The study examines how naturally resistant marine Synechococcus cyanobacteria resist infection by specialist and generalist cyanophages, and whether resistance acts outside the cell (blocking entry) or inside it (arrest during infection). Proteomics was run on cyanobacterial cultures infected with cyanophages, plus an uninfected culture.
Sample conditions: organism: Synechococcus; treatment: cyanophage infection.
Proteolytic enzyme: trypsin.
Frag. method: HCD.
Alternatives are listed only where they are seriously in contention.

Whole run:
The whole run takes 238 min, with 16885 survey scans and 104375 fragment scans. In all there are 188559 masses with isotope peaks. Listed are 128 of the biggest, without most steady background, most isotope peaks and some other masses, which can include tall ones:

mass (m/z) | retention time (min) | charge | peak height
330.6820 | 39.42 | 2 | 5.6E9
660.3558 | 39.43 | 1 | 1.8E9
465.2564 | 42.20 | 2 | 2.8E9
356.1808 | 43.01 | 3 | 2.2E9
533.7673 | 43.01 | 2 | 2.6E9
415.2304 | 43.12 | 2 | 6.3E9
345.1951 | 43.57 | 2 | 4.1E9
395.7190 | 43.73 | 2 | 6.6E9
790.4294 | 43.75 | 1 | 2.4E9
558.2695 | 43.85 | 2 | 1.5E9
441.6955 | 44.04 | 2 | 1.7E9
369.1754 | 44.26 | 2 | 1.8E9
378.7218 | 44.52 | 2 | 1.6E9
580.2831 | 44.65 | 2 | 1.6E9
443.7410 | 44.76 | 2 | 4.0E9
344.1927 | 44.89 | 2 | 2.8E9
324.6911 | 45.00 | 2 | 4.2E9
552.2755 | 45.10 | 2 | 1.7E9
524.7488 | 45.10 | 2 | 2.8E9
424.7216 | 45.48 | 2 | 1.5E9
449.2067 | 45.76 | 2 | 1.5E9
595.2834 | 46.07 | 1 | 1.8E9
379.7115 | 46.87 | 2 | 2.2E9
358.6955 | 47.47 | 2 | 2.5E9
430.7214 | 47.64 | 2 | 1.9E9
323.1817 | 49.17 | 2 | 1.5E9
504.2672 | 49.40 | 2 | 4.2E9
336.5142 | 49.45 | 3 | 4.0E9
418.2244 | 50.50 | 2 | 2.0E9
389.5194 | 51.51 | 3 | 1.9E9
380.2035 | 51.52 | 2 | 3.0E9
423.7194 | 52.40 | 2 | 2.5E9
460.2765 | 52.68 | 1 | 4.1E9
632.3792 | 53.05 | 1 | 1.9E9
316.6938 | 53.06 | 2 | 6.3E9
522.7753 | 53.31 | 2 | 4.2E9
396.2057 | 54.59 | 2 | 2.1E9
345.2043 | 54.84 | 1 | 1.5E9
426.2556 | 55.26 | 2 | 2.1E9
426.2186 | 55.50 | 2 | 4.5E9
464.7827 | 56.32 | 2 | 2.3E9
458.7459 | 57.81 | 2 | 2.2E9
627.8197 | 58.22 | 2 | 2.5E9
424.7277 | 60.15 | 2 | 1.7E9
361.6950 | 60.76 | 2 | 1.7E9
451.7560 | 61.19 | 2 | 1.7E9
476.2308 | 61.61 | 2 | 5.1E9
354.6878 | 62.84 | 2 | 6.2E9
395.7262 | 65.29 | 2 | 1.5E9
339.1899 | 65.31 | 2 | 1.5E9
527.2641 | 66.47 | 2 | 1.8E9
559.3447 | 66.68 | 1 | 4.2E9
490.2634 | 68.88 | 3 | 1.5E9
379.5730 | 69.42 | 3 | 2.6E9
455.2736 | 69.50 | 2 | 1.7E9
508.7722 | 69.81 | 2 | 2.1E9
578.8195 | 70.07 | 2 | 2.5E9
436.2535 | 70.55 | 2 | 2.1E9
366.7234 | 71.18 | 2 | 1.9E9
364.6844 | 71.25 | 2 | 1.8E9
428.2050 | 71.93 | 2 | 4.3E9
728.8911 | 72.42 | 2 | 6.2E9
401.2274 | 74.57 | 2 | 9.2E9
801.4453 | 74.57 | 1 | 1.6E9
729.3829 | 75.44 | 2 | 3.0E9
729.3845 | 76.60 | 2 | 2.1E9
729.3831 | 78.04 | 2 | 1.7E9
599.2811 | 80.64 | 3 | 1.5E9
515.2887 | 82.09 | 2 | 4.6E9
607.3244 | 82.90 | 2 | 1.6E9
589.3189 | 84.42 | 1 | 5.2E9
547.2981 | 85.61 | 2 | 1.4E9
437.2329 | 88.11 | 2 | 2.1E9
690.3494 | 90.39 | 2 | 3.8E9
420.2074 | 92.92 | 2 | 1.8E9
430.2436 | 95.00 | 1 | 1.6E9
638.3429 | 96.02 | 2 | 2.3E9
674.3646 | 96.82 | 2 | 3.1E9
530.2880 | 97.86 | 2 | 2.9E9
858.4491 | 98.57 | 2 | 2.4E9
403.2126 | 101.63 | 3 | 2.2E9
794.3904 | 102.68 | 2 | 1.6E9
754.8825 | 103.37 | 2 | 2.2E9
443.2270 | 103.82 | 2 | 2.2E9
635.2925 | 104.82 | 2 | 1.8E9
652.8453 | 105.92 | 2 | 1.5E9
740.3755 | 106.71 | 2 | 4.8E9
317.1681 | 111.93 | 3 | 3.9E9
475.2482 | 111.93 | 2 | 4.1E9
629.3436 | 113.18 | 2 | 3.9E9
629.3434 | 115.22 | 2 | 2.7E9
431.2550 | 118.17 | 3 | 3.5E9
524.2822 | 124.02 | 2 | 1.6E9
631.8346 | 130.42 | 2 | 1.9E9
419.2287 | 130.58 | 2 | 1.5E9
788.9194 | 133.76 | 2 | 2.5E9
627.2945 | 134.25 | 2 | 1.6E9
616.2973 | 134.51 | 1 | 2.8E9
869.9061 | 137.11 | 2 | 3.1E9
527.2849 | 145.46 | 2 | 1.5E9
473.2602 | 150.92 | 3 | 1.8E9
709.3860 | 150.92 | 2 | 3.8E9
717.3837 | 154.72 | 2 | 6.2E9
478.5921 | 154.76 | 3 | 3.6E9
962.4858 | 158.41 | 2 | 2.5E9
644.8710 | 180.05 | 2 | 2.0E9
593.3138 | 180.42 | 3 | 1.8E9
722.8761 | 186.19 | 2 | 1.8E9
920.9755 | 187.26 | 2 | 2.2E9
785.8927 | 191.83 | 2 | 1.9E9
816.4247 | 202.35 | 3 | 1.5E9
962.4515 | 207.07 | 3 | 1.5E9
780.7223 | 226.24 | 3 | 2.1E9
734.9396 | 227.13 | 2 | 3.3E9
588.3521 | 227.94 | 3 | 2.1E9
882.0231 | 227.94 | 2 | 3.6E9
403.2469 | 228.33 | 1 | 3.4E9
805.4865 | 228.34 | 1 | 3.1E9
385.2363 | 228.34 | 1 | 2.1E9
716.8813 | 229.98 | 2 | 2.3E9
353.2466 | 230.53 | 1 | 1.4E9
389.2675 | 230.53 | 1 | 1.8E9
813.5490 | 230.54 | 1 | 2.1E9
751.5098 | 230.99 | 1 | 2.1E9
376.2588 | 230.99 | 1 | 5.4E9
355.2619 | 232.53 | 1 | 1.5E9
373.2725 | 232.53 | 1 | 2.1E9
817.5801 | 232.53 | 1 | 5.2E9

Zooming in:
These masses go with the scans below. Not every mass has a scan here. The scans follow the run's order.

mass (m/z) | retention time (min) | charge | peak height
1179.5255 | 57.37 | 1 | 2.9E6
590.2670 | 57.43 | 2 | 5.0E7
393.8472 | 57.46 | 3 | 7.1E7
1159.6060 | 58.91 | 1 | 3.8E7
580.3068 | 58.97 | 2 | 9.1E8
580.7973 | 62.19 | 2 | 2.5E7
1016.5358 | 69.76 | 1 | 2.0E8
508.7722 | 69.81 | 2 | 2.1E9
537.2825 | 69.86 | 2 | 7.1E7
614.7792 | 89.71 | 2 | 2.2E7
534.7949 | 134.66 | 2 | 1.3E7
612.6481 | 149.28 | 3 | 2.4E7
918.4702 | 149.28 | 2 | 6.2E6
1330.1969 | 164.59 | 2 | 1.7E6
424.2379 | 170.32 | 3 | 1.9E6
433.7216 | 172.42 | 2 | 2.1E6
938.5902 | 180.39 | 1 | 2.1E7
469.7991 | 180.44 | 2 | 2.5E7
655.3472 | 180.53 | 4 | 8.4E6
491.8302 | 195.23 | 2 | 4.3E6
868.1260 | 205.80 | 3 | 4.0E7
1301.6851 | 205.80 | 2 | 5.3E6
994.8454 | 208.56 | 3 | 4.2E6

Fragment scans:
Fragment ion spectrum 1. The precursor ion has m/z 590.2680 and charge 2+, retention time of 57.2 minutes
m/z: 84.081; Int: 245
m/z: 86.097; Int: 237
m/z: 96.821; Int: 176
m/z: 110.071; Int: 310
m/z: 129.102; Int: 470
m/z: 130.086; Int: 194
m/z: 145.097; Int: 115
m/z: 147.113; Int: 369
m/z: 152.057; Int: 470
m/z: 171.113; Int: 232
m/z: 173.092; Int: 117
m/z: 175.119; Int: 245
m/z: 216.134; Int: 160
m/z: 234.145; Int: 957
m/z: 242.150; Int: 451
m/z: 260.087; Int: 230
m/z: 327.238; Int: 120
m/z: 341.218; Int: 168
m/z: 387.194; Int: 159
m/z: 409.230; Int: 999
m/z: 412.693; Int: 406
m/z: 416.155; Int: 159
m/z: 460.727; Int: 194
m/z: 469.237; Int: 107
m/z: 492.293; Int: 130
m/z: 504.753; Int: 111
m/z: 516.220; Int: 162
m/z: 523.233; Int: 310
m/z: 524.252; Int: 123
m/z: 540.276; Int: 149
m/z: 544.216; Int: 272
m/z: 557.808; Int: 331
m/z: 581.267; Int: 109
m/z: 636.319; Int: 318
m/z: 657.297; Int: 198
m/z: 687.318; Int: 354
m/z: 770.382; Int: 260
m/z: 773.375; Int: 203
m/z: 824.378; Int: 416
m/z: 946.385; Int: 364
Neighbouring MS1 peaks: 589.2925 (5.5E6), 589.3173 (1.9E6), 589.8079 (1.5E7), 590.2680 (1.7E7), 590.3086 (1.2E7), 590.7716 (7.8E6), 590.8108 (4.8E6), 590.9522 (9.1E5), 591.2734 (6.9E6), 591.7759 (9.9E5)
Best candidate: SGDFHLSSDSK
Probability correct: 0.99
Fragment annotation:
  84.081 immonium K-NH3
  86.097 immonium L/I
  110.071 immonium H
  129.102 y1-H2O
  130.086 y1-NH3
  147.113 y1
  216.134 y2-H2O
  234.145 y2
  260.087 b3
  387.194 y7^2
  460.727 y8^2
  516.220 a5
  523.233 y5
  544.216 b5
  581.267 parent-H2O^2
  636.319 y6
  657.297 b6
  773.375 y7
  946.385 b9

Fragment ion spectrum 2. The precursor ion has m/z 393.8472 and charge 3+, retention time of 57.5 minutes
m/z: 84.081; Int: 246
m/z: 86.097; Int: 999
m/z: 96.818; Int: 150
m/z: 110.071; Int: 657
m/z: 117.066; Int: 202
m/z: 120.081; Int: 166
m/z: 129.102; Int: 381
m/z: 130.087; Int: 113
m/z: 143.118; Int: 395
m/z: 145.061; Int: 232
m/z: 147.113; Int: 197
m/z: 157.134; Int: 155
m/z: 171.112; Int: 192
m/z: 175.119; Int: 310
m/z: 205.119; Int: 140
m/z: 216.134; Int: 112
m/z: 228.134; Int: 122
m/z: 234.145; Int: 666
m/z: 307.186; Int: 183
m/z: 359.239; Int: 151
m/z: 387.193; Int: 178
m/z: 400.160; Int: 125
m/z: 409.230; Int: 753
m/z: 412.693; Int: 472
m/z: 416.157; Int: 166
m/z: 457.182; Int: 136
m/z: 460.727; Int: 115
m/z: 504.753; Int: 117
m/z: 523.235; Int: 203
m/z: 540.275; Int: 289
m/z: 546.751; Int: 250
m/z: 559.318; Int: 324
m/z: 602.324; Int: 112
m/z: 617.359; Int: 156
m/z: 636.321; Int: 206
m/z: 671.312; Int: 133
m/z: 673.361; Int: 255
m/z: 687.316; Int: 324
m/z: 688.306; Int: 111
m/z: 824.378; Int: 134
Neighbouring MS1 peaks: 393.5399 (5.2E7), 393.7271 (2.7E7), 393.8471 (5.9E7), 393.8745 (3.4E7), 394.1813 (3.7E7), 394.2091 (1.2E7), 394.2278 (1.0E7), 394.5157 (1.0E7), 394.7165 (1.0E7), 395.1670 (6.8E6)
Same neutral mass as scan 1, at another charge and at about the same time. Recurring here: that scan's y1, y2, y5, y6, y7^2 and y8^2.
Best candidate: SGDFHLSSDSK
Probability correct: 0.99
Fragment annotation:
  84.081 immonium K-NH3
  86.097 immonium L/I
  110.071 immonium H
  117.066 a2
  120.081 immonium F
  129.102 y1-H2O
  130.087 y1-NH3
  145.061 b2
  147.113 y1
  216.134 y2-H2O
  234.145 y2
  387.193 y7^2
  400.160 internal-DFH
  457.182 internal-GDFH
  460.727 y8^2
  523.235 y5
  546.751 y10^2
  636.321 y6

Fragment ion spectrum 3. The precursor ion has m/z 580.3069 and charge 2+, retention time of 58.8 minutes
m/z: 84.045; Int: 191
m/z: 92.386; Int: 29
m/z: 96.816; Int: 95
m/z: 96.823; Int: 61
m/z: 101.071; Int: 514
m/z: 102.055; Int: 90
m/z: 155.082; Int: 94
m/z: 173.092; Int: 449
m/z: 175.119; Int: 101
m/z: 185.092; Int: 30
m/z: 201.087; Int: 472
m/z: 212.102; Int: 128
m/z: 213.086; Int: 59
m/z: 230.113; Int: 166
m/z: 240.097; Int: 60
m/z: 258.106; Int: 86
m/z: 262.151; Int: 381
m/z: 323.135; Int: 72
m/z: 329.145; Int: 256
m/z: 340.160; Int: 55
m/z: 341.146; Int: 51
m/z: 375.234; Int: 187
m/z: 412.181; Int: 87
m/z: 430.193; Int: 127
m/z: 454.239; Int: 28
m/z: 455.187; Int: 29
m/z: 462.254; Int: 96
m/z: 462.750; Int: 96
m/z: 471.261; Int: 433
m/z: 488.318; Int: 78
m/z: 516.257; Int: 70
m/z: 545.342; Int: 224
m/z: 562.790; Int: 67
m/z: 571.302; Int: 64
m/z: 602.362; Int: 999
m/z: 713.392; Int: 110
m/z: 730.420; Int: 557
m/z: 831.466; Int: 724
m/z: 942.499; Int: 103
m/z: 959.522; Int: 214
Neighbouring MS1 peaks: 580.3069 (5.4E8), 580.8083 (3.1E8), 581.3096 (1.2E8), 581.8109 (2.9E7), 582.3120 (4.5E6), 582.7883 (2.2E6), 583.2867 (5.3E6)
Best candidate: AEQTQGGLISR
Probability correct: 0.99
Fragment annotation:
  84.045 immonium E-H2O
  101.071 immonium Q
  102.055 immonium E
  173.092 a2
  175.119 y1
  201.087 b2
  212.102 internal-QT-H2O
  230.113 internal-QT
  240.097 internal-EQ-H2O
  258.106 internal-EQ
  262.151 y2
  329.145 b3
  375.234 y3
  412.181 b4-H2O
  430.193 b4
  471.261 y9-H2O^2
  488.318 y4
  545.342 y5
  571.302 parent-H2O^2
  602.362 y6
  713.392 y7-NH3
  730.420 y7
  831.466 y8
  942.499 y9-NH3
  959.522 y9

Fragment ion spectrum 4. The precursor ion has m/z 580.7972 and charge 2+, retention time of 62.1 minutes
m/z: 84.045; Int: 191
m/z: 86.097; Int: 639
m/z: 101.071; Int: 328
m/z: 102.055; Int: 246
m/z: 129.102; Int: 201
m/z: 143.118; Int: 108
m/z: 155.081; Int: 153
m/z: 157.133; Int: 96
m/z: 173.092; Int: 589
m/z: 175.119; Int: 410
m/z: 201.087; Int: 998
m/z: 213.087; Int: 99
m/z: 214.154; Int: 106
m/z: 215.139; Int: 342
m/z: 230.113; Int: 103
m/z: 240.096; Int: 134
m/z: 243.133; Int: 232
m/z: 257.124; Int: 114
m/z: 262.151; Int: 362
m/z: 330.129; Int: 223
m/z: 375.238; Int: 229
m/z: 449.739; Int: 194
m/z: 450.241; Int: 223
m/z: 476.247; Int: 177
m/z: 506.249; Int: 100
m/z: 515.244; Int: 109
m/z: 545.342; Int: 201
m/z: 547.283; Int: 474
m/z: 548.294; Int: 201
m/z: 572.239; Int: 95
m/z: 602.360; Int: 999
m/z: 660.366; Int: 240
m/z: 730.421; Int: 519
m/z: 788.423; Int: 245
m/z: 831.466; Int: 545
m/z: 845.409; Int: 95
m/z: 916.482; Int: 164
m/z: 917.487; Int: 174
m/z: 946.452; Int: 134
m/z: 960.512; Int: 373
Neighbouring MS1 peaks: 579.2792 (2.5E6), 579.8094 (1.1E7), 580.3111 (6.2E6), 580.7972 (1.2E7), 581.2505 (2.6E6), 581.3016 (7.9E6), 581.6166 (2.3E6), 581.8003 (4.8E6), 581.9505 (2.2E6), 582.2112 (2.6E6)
Compared with scan 3, this peptide measures about 0.98 Da heavier. The peaks in common include that scan's b2, y1, y2, y3, y5, y6, y7 and y8. Shifted by that mass: that scan's b3 to 330.129, y9 to 960.512.
Best candidate: AEQ[Deamidated]TQGGLISR
Probability correct: 0.99
Fragment annotation:
  84.045 immonium E-H2O
  86.097 immonium L/I
  101.071 immonium Q
  102.055 immonium E
  173.092 a2
  175.119 y1
  201.087 b2
  230.113 internal-TQ
  262.151 y2
  330.129 b3
  375.238 y3
  545.342 y5
  602.360 y6
  730.421 y7
  831.466 y8
  960.512 y9

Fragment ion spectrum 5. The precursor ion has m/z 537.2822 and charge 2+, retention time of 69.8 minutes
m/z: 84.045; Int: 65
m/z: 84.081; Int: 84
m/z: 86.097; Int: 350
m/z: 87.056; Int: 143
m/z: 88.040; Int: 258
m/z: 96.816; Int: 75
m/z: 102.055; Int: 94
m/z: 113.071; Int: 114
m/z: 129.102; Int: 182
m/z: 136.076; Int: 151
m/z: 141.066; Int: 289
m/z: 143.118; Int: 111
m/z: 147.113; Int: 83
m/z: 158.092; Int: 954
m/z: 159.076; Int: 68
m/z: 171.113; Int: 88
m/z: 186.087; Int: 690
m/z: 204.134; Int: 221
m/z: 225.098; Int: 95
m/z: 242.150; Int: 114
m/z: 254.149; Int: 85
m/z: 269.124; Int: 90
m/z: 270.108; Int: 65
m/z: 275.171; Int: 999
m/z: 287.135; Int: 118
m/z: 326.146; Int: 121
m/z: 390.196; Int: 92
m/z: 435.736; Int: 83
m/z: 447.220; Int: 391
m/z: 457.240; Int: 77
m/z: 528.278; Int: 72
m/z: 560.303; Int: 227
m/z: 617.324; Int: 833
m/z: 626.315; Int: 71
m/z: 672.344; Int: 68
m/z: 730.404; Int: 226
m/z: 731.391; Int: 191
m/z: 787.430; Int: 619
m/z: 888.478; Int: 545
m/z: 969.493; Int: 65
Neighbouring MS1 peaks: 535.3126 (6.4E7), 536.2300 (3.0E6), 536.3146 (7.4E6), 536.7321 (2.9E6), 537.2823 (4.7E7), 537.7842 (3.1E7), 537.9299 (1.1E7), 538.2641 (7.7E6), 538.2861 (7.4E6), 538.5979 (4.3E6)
Best candidate: NATGLGLGDAK[Carbamidomethyl]
Probability correct: 0.40
Could also be: NATGLGLGD[Carbamidomethyl]AK (confidence 0.15); anything else (confidence 0.45)
Fragment annotation for the leading candidate:
  86.097 immonium L/I
  87.056 a1
  88.040 immonium D
  141.066 internal-TG-H2O
  143.118 internal-GL-CO
  158.092 a2
  159.076 internal-TG
  171.113 internal-GL
  186.087 b2
  204.134 y1
  269.124 b3-H2O
  270.108 b3-NH3
  275.171 y2
  287.135 b3
  326.146 b4-H2O
  390.196 y3
  435.736 y9-H2O^2
  447.220 y4
  457.240 b5
  528.278 parent-H2O^2
  560.303 y5
  617.324 y6
  730.404 y7
  787.430 y8
  888.478 y9

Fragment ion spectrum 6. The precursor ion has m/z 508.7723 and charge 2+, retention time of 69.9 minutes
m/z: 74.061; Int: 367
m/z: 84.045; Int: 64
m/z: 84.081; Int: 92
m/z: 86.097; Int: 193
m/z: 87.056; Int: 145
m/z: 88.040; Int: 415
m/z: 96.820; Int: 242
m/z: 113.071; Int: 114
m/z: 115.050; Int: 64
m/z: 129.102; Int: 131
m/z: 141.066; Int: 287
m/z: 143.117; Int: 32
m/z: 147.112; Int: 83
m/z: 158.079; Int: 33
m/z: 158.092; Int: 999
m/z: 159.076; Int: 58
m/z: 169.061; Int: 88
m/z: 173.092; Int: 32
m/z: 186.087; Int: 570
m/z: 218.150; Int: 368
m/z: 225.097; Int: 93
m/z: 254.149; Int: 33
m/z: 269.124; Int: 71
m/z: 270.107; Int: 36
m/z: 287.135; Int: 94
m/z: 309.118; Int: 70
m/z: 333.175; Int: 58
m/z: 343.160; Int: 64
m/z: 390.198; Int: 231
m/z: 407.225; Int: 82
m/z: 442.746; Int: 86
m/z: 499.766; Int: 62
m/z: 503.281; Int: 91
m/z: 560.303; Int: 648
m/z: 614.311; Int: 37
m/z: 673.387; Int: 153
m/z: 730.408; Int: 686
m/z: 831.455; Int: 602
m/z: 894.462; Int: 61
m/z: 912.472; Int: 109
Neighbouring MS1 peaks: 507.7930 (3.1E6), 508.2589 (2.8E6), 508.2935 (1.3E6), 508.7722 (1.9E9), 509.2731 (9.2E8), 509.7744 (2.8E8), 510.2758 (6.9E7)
Best candidate: NATGLGLGDAK
Probability correct: 0.99
Fragment annotation:
  74.061 immonium T
  84.081 immonium K-NH3
  86.097 immonium L/I
  87.056 a1
  88.040 immonium D
  129.102 y1-H2O
  141.066 internal-TG-H2O
  147.112 y1
  158.092 a2
  159.076 internal-TG
  169.061 b2-NH3
  173.092 internal-AT
  186.087 b2
  218.150 y2
  269.124 b3-H2O
  270.107 b3-NH3
  287.135 b3
  333.175 y3
  343.160 internal-GLGD
  390.198 y4
  407.225 y9-H2O^2
  442.746 y10-H2O^2
  499.766 parent-H2O^2
  503.281 y5
  560.303 y6
  673.387 y7
  730.408 y8
  831.455 y9

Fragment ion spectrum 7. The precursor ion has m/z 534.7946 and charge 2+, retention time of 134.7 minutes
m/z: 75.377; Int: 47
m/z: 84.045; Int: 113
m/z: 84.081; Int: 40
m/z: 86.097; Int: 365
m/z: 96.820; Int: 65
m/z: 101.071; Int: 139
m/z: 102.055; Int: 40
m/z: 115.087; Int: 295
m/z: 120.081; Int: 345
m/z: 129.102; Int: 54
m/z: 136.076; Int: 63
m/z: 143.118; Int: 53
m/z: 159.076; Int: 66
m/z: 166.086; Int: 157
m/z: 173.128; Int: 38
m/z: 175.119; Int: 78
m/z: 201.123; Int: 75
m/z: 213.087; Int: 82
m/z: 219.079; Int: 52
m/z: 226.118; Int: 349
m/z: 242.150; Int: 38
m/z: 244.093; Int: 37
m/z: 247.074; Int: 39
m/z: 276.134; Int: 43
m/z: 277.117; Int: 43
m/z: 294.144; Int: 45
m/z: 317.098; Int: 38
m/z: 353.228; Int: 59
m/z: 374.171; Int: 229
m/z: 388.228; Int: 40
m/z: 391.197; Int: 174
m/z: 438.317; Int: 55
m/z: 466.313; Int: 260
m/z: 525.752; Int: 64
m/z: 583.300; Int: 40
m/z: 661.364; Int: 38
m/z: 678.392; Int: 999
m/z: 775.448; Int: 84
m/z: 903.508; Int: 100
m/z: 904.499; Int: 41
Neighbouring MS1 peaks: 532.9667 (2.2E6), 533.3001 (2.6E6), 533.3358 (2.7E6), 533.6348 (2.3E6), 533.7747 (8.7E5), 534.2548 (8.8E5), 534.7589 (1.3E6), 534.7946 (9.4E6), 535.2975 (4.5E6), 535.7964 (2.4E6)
Best candidate: RPVLPDPQF
Probability correct: 0.99
Fragment annotation:
  84.045 immonium Q-NH3
  86.097 immonium L/I
  101.071 immonium Q
  120.081 immonium F
  166.086 y1
  213.087 internal-PD
  226.118 internal-PQ
  276.134 y2-H2O
  277.117 y2-NH3
  294.144 y2
  353.228 b3
  374.171 y3-NH3
  388.228 b7^2
  391.197 y3
  438.317 a4
  466.313 b4
  661.364 b6-NH3
  678.392 b6
  775.448 b7
  903.508 b8

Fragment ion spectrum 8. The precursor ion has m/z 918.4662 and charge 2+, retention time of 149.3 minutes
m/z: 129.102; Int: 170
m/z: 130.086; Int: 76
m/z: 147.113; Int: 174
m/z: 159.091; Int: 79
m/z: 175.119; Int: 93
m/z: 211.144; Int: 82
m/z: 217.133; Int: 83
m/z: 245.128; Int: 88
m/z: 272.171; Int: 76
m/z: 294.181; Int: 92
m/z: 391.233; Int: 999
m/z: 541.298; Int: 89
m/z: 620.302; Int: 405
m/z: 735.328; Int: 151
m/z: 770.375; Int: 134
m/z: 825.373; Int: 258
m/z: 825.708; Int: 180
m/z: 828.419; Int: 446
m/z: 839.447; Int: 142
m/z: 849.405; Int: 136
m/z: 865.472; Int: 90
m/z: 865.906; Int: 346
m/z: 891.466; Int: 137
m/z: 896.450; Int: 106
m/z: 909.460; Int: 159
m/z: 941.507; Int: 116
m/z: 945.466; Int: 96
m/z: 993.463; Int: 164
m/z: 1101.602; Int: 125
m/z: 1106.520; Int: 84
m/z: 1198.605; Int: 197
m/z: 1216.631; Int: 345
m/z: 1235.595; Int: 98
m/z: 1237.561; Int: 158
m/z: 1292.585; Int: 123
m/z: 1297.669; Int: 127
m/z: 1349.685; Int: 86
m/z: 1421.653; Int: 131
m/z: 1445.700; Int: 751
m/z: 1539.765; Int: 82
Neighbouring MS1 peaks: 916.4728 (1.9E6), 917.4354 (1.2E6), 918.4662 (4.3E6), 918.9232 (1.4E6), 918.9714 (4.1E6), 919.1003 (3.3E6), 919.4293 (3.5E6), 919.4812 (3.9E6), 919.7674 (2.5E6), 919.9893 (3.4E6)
Best candidate: TGGSIAFTRPLN[Deamidated]GGDPFK
Probability correct: 0.90
Fragment annotation:
  129.102 y1-H2O
  130.086 y1-NH3
  147.113 y1
  211.144 internal-PL
  217.133 internal-PF-CO
  245.128 internal-PF
  294.181 y2
  391.233 y3
  620.302 y6
  735.328 y7
  891.466 b9
  909.460 parent-H2O^2
  945.466 y9
  1101.602 b11
  1216.631 b12
  1349.685 y12
  1445.700 b15

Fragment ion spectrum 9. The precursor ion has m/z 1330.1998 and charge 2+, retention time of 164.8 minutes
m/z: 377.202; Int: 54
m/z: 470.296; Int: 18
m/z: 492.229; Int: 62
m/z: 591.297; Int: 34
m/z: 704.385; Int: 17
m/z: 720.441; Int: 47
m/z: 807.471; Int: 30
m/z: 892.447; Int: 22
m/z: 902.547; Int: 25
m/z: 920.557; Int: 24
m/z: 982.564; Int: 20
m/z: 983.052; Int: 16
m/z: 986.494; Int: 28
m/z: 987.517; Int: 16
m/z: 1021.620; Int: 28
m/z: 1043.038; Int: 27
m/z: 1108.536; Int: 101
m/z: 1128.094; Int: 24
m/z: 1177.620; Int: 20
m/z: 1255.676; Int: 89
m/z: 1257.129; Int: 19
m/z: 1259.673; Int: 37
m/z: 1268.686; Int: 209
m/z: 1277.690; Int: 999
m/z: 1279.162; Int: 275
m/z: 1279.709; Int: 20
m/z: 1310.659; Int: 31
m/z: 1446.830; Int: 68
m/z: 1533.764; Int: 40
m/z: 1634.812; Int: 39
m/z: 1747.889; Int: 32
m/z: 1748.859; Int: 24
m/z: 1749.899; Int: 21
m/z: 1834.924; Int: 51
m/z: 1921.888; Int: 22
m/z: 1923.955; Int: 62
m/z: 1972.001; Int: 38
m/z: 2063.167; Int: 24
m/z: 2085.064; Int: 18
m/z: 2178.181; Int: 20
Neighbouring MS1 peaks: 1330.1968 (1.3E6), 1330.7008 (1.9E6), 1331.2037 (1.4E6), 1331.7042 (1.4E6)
Best candidate: no confident match

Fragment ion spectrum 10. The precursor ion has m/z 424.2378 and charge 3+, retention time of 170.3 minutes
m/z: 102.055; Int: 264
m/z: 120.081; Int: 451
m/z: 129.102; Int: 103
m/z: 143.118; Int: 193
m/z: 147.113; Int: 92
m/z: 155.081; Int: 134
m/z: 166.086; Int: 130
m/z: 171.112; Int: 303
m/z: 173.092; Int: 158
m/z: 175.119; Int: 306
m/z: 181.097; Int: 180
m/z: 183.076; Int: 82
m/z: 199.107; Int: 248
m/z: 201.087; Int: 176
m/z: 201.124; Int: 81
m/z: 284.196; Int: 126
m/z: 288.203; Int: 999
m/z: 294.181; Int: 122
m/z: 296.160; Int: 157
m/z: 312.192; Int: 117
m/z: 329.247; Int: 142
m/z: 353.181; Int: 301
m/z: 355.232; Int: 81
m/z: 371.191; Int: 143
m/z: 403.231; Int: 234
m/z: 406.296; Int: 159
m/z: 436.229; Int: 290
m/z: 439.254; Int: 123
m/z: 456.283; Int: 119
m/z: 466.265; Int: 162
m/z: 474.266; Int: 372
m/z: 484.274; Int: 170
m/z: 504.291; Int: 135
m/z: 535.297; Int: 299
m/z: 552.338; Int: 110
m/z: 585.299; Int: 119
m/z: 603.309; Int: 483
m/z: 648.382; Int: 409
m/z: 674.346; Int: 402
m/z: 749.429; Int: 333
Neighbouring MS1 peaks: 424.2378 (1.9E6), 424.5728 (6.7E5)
Best candidate: EALGLLAEADLR
Probability correct: 0.99
Fragment annotation:
  102.055 a1
  143.118 internal-LG-CO
  171.112 internal-LG
  173.092 a2
  175.119 y1
  183.076 b2-H2O
  201.087 b2
  284.196 internal-LGL
  288.203 y2
  296.160 b3-H2O
  353.181 b4-H2O
  355.232 internal-ALGL
  371.191 b4
  403.231 y3
  456.283 a5
  466.265 b5-H2O
  474.266 y4
  484.274 b5
  585.299 y5-H2O
  603.309 y5
  674.346 y6

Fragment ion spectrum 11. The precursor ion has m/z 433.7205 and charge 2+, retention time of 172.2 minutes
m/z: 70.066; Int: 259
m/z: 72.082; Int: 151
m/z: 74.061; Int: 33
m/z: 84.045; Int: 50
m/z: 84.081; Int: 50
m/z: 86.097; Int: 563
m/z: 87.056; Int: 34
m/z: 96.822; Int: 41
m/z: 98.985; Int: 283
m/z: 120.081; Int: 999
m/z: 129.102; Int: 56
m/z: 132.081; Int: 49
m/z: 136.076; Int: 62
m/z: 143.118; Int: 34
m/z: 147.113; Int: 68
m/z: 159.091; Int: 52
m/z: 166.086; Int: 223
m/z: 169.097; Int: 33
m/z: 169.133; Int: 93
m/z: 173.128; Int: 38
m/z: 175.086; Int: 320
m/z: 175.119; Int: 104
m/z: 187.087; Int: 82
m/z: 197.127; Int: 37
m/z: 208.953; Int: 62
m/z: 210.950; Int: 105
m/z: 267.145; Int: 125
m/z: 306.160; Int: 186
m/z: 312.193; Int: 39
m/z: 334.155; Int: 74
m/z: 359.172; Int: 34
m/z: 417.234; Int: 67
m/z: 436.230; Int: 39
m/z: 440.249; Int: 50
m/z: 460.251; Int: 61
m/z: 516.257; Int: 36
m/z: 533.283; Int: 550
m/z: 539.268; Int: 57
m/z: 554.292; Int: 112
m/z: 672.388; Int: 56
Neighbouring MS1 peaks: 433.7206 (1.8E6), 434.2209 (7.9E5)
Best candidate: TPIQNFF
Probability correct: 0.45
Could also be: anything else (confidence 0.55)
Fragment annotation:
  70.066 immonium P
  74.061 a1
  84.045 immonium Q-NH3
  86.097 immonium L/I
  87.056 immonium N
  120.081 immonium F
  166.086 y1
  312.193 b3
  440.249 b4
  554.292 b5

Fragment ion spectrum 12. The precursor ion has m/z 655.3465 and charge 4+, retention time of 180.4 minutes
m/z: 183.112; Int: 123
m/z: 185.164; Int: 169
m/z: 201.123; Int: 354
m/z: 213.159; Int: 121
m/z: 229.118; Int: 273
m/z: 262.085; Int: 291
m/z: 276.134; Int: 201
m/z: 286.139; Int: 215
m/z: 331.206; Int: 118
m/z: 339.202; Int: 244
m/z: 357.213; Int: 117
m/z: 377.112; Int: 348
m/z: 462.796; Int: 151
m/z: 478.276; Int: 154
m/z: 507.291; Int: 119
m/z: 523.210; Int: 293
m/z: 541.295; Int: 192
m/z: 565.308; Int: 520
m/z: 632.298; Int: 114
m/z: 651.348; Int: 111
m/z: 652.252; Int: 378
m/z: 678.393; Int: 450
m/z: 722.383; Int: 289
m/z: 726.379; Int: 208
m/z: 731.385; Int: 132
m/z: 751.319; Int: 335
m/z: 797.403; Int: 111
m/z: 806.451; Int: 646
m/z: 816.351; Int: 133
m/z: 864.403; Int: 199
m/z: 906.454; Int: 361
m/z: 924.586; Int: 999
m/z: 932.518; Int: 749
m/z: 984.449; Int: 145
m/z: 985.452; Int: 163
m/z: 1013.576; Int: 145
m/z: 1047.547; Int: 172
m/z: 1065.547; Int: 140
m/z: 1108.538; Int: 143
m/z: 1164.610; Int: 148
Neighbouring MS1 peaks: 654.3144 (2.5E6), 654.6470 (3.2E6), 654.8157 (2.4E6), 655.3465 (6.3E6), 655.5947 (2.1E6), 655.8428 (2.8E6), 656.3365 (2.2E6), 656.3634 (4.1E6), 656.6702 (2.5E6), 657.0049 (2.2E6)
Best candidate: VTVGILHSLTGTM[Oxidation]AISESTLVDTEK
Probability correct: 0.60
Could also be: anything else (confidence 0.40)
Fragment annotation:
  183.112 b2-H2O
  201.123 b2
  339.202 b4-H2O
  357.213 b4
  906.454 y17^2
  1108.538 y10

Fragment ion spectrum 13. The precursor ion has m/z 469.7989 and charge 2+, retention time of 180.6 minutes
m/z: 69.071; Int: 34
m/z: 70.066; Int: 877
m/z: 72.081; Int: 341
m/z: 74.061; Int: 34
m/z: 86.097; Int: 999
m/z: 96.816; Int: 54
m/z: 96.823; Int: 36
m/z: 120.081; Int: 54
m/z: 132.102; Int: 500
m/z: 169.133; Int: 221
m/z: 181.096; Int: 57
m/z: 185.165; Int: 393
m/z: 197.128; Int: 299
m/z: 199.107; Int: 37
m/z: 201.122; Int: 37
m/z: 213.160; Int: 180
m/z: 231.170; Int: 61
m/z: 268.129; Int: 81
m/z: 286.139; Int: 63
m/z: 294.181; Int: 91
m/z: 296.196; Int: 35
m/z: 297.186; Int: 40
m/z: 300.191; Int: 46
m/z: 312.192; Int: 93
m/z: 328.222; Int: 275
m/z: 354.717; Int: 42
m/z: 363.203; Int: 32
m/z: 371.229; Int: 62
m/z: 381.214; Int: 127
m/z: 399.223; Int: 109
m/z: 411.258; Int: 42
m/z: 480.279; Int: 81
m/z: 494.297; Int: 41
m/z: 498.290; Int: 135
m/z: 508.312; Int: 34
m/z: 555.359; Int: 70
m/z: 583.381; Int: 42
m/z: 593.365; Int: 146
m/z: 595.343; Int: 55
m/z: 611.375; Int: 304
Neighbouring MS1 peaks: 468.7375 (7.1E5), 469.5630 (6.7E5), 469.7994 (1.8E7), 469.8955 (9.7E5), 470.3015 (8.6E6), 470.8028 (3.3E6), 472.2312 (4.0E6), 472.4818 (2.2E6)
Best candidate: VISPTLPVI
Probability correct: 0.99
Fragment annotation:
  70.066 immonium P
  72.081 immonium V
  74.061 immonium T
  86.097 immonium L/I
  132.102 y1
  169.133 internal-PV-CO
  181.096 internal-PT-H2O
  185.165 a2
  197.128 internal-PV
  199.107 internal-PT
  201.122 internal-IS
  213.160 b2
  231.170 y2
  268.129 internal-SPT-H2O
  286.139 internal-SPT
  294.181 internal-PTL-H2O
  300.191 b3
  312.192 internal-PTL
  328.222 y3
  399.223 internal-ISPT
  411.258 internal-TLPV
  480.279 b5-H2O
  498.290 b5
  508.312 internal-PTLPV
  583.381 a6
  593.365 b6-H2O
  611.375 b6

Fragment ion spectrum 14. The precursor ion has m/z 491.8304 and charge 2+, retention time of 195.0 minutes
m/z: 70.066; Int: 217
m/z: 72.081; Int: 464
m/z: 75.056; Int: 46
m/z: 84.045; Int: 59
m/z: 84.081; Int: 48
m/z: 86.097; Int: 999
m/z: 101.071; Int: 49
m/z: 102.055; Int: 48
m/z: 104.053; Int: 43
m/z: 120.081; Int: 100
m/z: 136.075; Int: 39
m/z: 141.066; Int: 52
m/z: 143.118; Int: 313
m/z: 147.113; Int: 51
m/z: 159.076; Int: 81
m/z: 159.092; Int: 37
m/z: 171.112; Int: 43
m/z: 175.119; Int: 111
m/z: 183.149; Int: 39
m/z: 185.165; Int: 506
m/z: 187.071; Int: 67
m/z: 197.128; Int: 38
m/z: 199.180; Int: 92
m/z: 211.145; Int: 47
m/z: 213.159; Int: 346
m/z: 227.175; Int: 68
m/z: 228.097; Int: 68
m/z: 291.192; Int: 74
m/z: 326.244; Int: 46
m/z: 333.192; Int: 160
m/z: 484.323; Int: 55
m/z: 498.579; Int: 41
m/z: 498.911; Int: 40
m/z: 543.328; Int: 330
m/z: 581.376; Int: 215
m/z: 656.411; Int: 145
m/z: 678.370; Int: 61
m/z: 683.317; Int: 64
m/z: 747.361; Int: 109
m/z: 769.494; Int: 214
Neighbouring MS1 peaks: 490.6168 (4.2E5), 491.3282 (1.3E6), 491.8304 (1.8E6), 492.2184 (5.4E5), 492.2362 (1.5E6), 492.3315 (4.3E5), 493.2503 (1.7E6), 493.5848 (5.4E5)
Best candidate: none found

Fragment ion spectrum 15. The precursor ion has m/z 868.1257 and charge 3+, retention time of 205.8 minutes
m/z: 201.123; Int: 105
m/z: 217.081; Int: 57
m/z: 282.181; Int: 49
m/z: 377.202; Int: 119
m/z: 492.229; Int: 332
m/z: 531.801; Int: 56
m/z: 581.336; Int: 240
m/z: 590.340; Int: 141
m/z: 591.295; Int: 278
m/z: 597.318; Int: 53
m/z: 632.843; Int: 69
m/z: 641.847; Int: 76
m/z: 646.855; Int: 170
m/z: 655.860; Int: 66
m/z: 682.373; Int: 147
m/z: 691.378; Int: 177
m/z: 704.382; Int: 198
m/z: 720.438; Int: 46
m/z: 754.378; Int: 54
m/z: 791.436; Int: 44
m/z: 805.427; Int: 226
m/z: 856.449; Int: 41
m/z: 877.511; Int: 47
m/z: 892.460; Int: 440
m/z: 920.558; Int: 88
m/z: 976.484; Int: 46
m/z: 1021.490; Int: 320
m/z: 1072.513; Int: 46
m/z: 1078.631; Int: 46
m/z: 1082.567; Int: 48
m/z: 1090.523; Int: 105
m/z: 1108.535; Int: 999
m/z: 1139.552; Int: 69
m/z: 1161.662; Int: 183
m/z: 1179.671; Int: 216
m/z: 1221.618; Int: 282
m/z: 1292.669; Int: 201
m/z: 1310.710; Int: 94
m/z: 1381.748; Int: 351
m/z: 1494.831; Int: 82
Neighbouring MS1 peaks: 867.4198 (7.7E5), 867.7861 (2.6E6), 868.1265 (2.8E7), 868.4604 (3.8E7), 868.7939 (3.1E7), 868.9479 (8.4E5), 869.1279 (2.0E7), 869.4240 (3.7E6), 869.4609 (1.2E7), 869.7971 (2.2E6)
Best candidate: VTVGILHSLTGTMAISESTLVDTEK
Probability correct: 0.99
Fragment annotation:
  201.123 b2
  217.081 internal-SE
  282.181 b3-H2O
  377.202 y3
  492.229 y4
  581.336 b12-H2O^2
  590.340 b12^2
  591.295 y5
  646.855 b13-H2O^2
  655.860 b13^2
  682.373 b14-H2O^2
  691.378 b14^2
  704.382 y6
  720.438 b7
  791.436 b16^2
  805.427 y7
  892.460 y8
  920.558 b9
  1078.631 b11
  1090.523 y10-H2O
  1108.535 y10
  1161.662 b12-H2O
  1179.671 b12
  1221.618 y11
  1310.710 b13
  1381.748 b14
  1494.831 b15

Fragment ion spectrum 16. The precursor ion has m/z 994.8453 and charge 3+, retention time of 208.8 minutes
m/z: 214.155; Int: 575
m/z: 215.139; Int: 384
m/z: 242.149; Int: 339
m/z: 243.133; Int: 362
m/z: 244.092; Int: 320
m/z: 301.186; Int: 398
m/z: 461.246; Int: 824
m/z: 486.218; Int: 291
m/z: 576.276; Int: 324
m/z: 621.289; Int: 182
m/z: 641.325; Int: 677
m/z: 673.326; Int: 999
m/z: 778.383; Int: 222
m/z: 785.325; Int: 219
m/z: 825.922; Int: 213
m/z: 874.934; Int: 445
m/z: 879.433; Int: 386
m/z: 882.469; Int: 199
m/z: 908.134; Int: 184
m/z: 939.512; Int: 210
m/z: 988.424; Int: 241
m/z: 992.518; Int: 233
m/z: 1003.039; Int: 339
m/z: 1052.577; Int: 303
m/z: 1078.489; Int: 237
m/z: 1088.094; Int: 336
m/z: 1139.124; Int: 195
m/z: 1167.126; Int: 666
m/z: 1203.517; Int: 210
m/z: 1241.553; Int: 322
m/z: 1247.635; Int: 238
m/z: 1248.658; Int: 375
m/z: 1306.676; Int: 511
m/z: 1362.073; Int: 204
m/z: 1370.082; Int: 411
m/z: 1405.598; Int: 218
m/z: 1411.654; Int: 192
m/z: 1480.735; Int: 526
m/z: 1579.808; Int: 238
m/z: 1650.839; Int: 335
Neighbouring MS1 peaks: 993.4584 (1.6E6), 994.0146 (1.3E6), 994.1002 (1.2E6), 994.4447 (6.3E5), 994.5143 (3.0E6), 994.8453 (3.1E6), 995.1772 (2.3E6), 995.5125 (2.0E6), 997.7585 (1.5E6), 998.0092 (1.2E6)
Best candidate: LEQDYGTAVQLLAVSSNSLITHPQDGPK at M+1
Probability correct: 0.99
Fragment annotation:
  214.155 internal-QL-CO
  215.139 a2
  242.149 internal-QL
  243.133 b2
  244.092 internal-QD
  301.186 y3
  486.218 b4
  641.325 y6
  778.383 y7
  825.922 y16^2
  879.433 y8
  882.469 y17^2
  992.518 y9
  1003.039 y19^2
  1052.577 y20^2
  1088.094 y21^2
  1167.126 y23^2
  1248.658 y24^2
  1306.676 y12
  1480.735 y14
  1579.808 y15
  1650.839 y16

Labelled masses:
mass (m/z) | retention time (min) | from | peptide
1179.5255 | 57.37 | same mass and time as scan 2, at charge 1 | SGDFHLSSDSK
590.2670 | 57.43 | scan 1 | SGDFHLSSDSK
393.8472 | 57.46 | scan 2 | SGDFHLSSDSK
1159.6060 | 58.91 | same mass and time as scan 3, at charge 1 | AEQTQGGLISR
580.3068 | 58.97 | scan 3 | AEQTQGGLISR
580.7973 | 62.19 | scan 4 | AEQ[Deamidated]TQGGLISR
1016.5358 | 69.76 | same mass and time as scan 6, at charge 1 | NATGLGLGDAK
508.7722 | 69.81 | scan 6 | NATGLGLGDAK
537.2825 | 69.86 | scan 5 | NATGLGLGDAK[Carbamidomethyl] (only a guess)
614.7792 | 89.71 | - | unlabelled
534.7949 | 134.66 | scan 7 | RPVLPDPQF
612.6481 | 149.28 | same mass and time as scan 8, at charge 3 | TGGSIAFTRPLN[Deamidated]GGDPFK
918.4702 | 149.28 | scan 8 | TGGSIAFTRPLN[Deamidated]GGDPFK
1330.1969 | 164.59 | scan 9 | unlabelled
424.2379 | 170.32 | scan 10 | EALGLLAEADLR
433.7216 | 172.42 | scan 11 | TPIQNFF (only a guess)
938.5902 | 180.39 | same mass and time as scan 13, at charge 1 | VISPTLPVI
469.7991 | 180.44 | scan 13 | VISPTLPVI
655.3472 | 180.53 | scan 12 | VTVGILHSLTGTM[Oxidation]AISESTLVDTEK (uncertain)
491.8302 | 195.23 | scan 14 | unlabelled
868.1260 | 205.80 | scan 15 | VTVGILHSLTGTMAISESTLVDTEK
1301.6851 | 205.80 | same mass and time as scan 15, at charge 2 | VTVGILHSLTGTMAISESTLVDTEK
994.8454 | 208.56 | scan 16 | LEQDYGTAVQLLAVSSNSLITHPQDGPK at M+1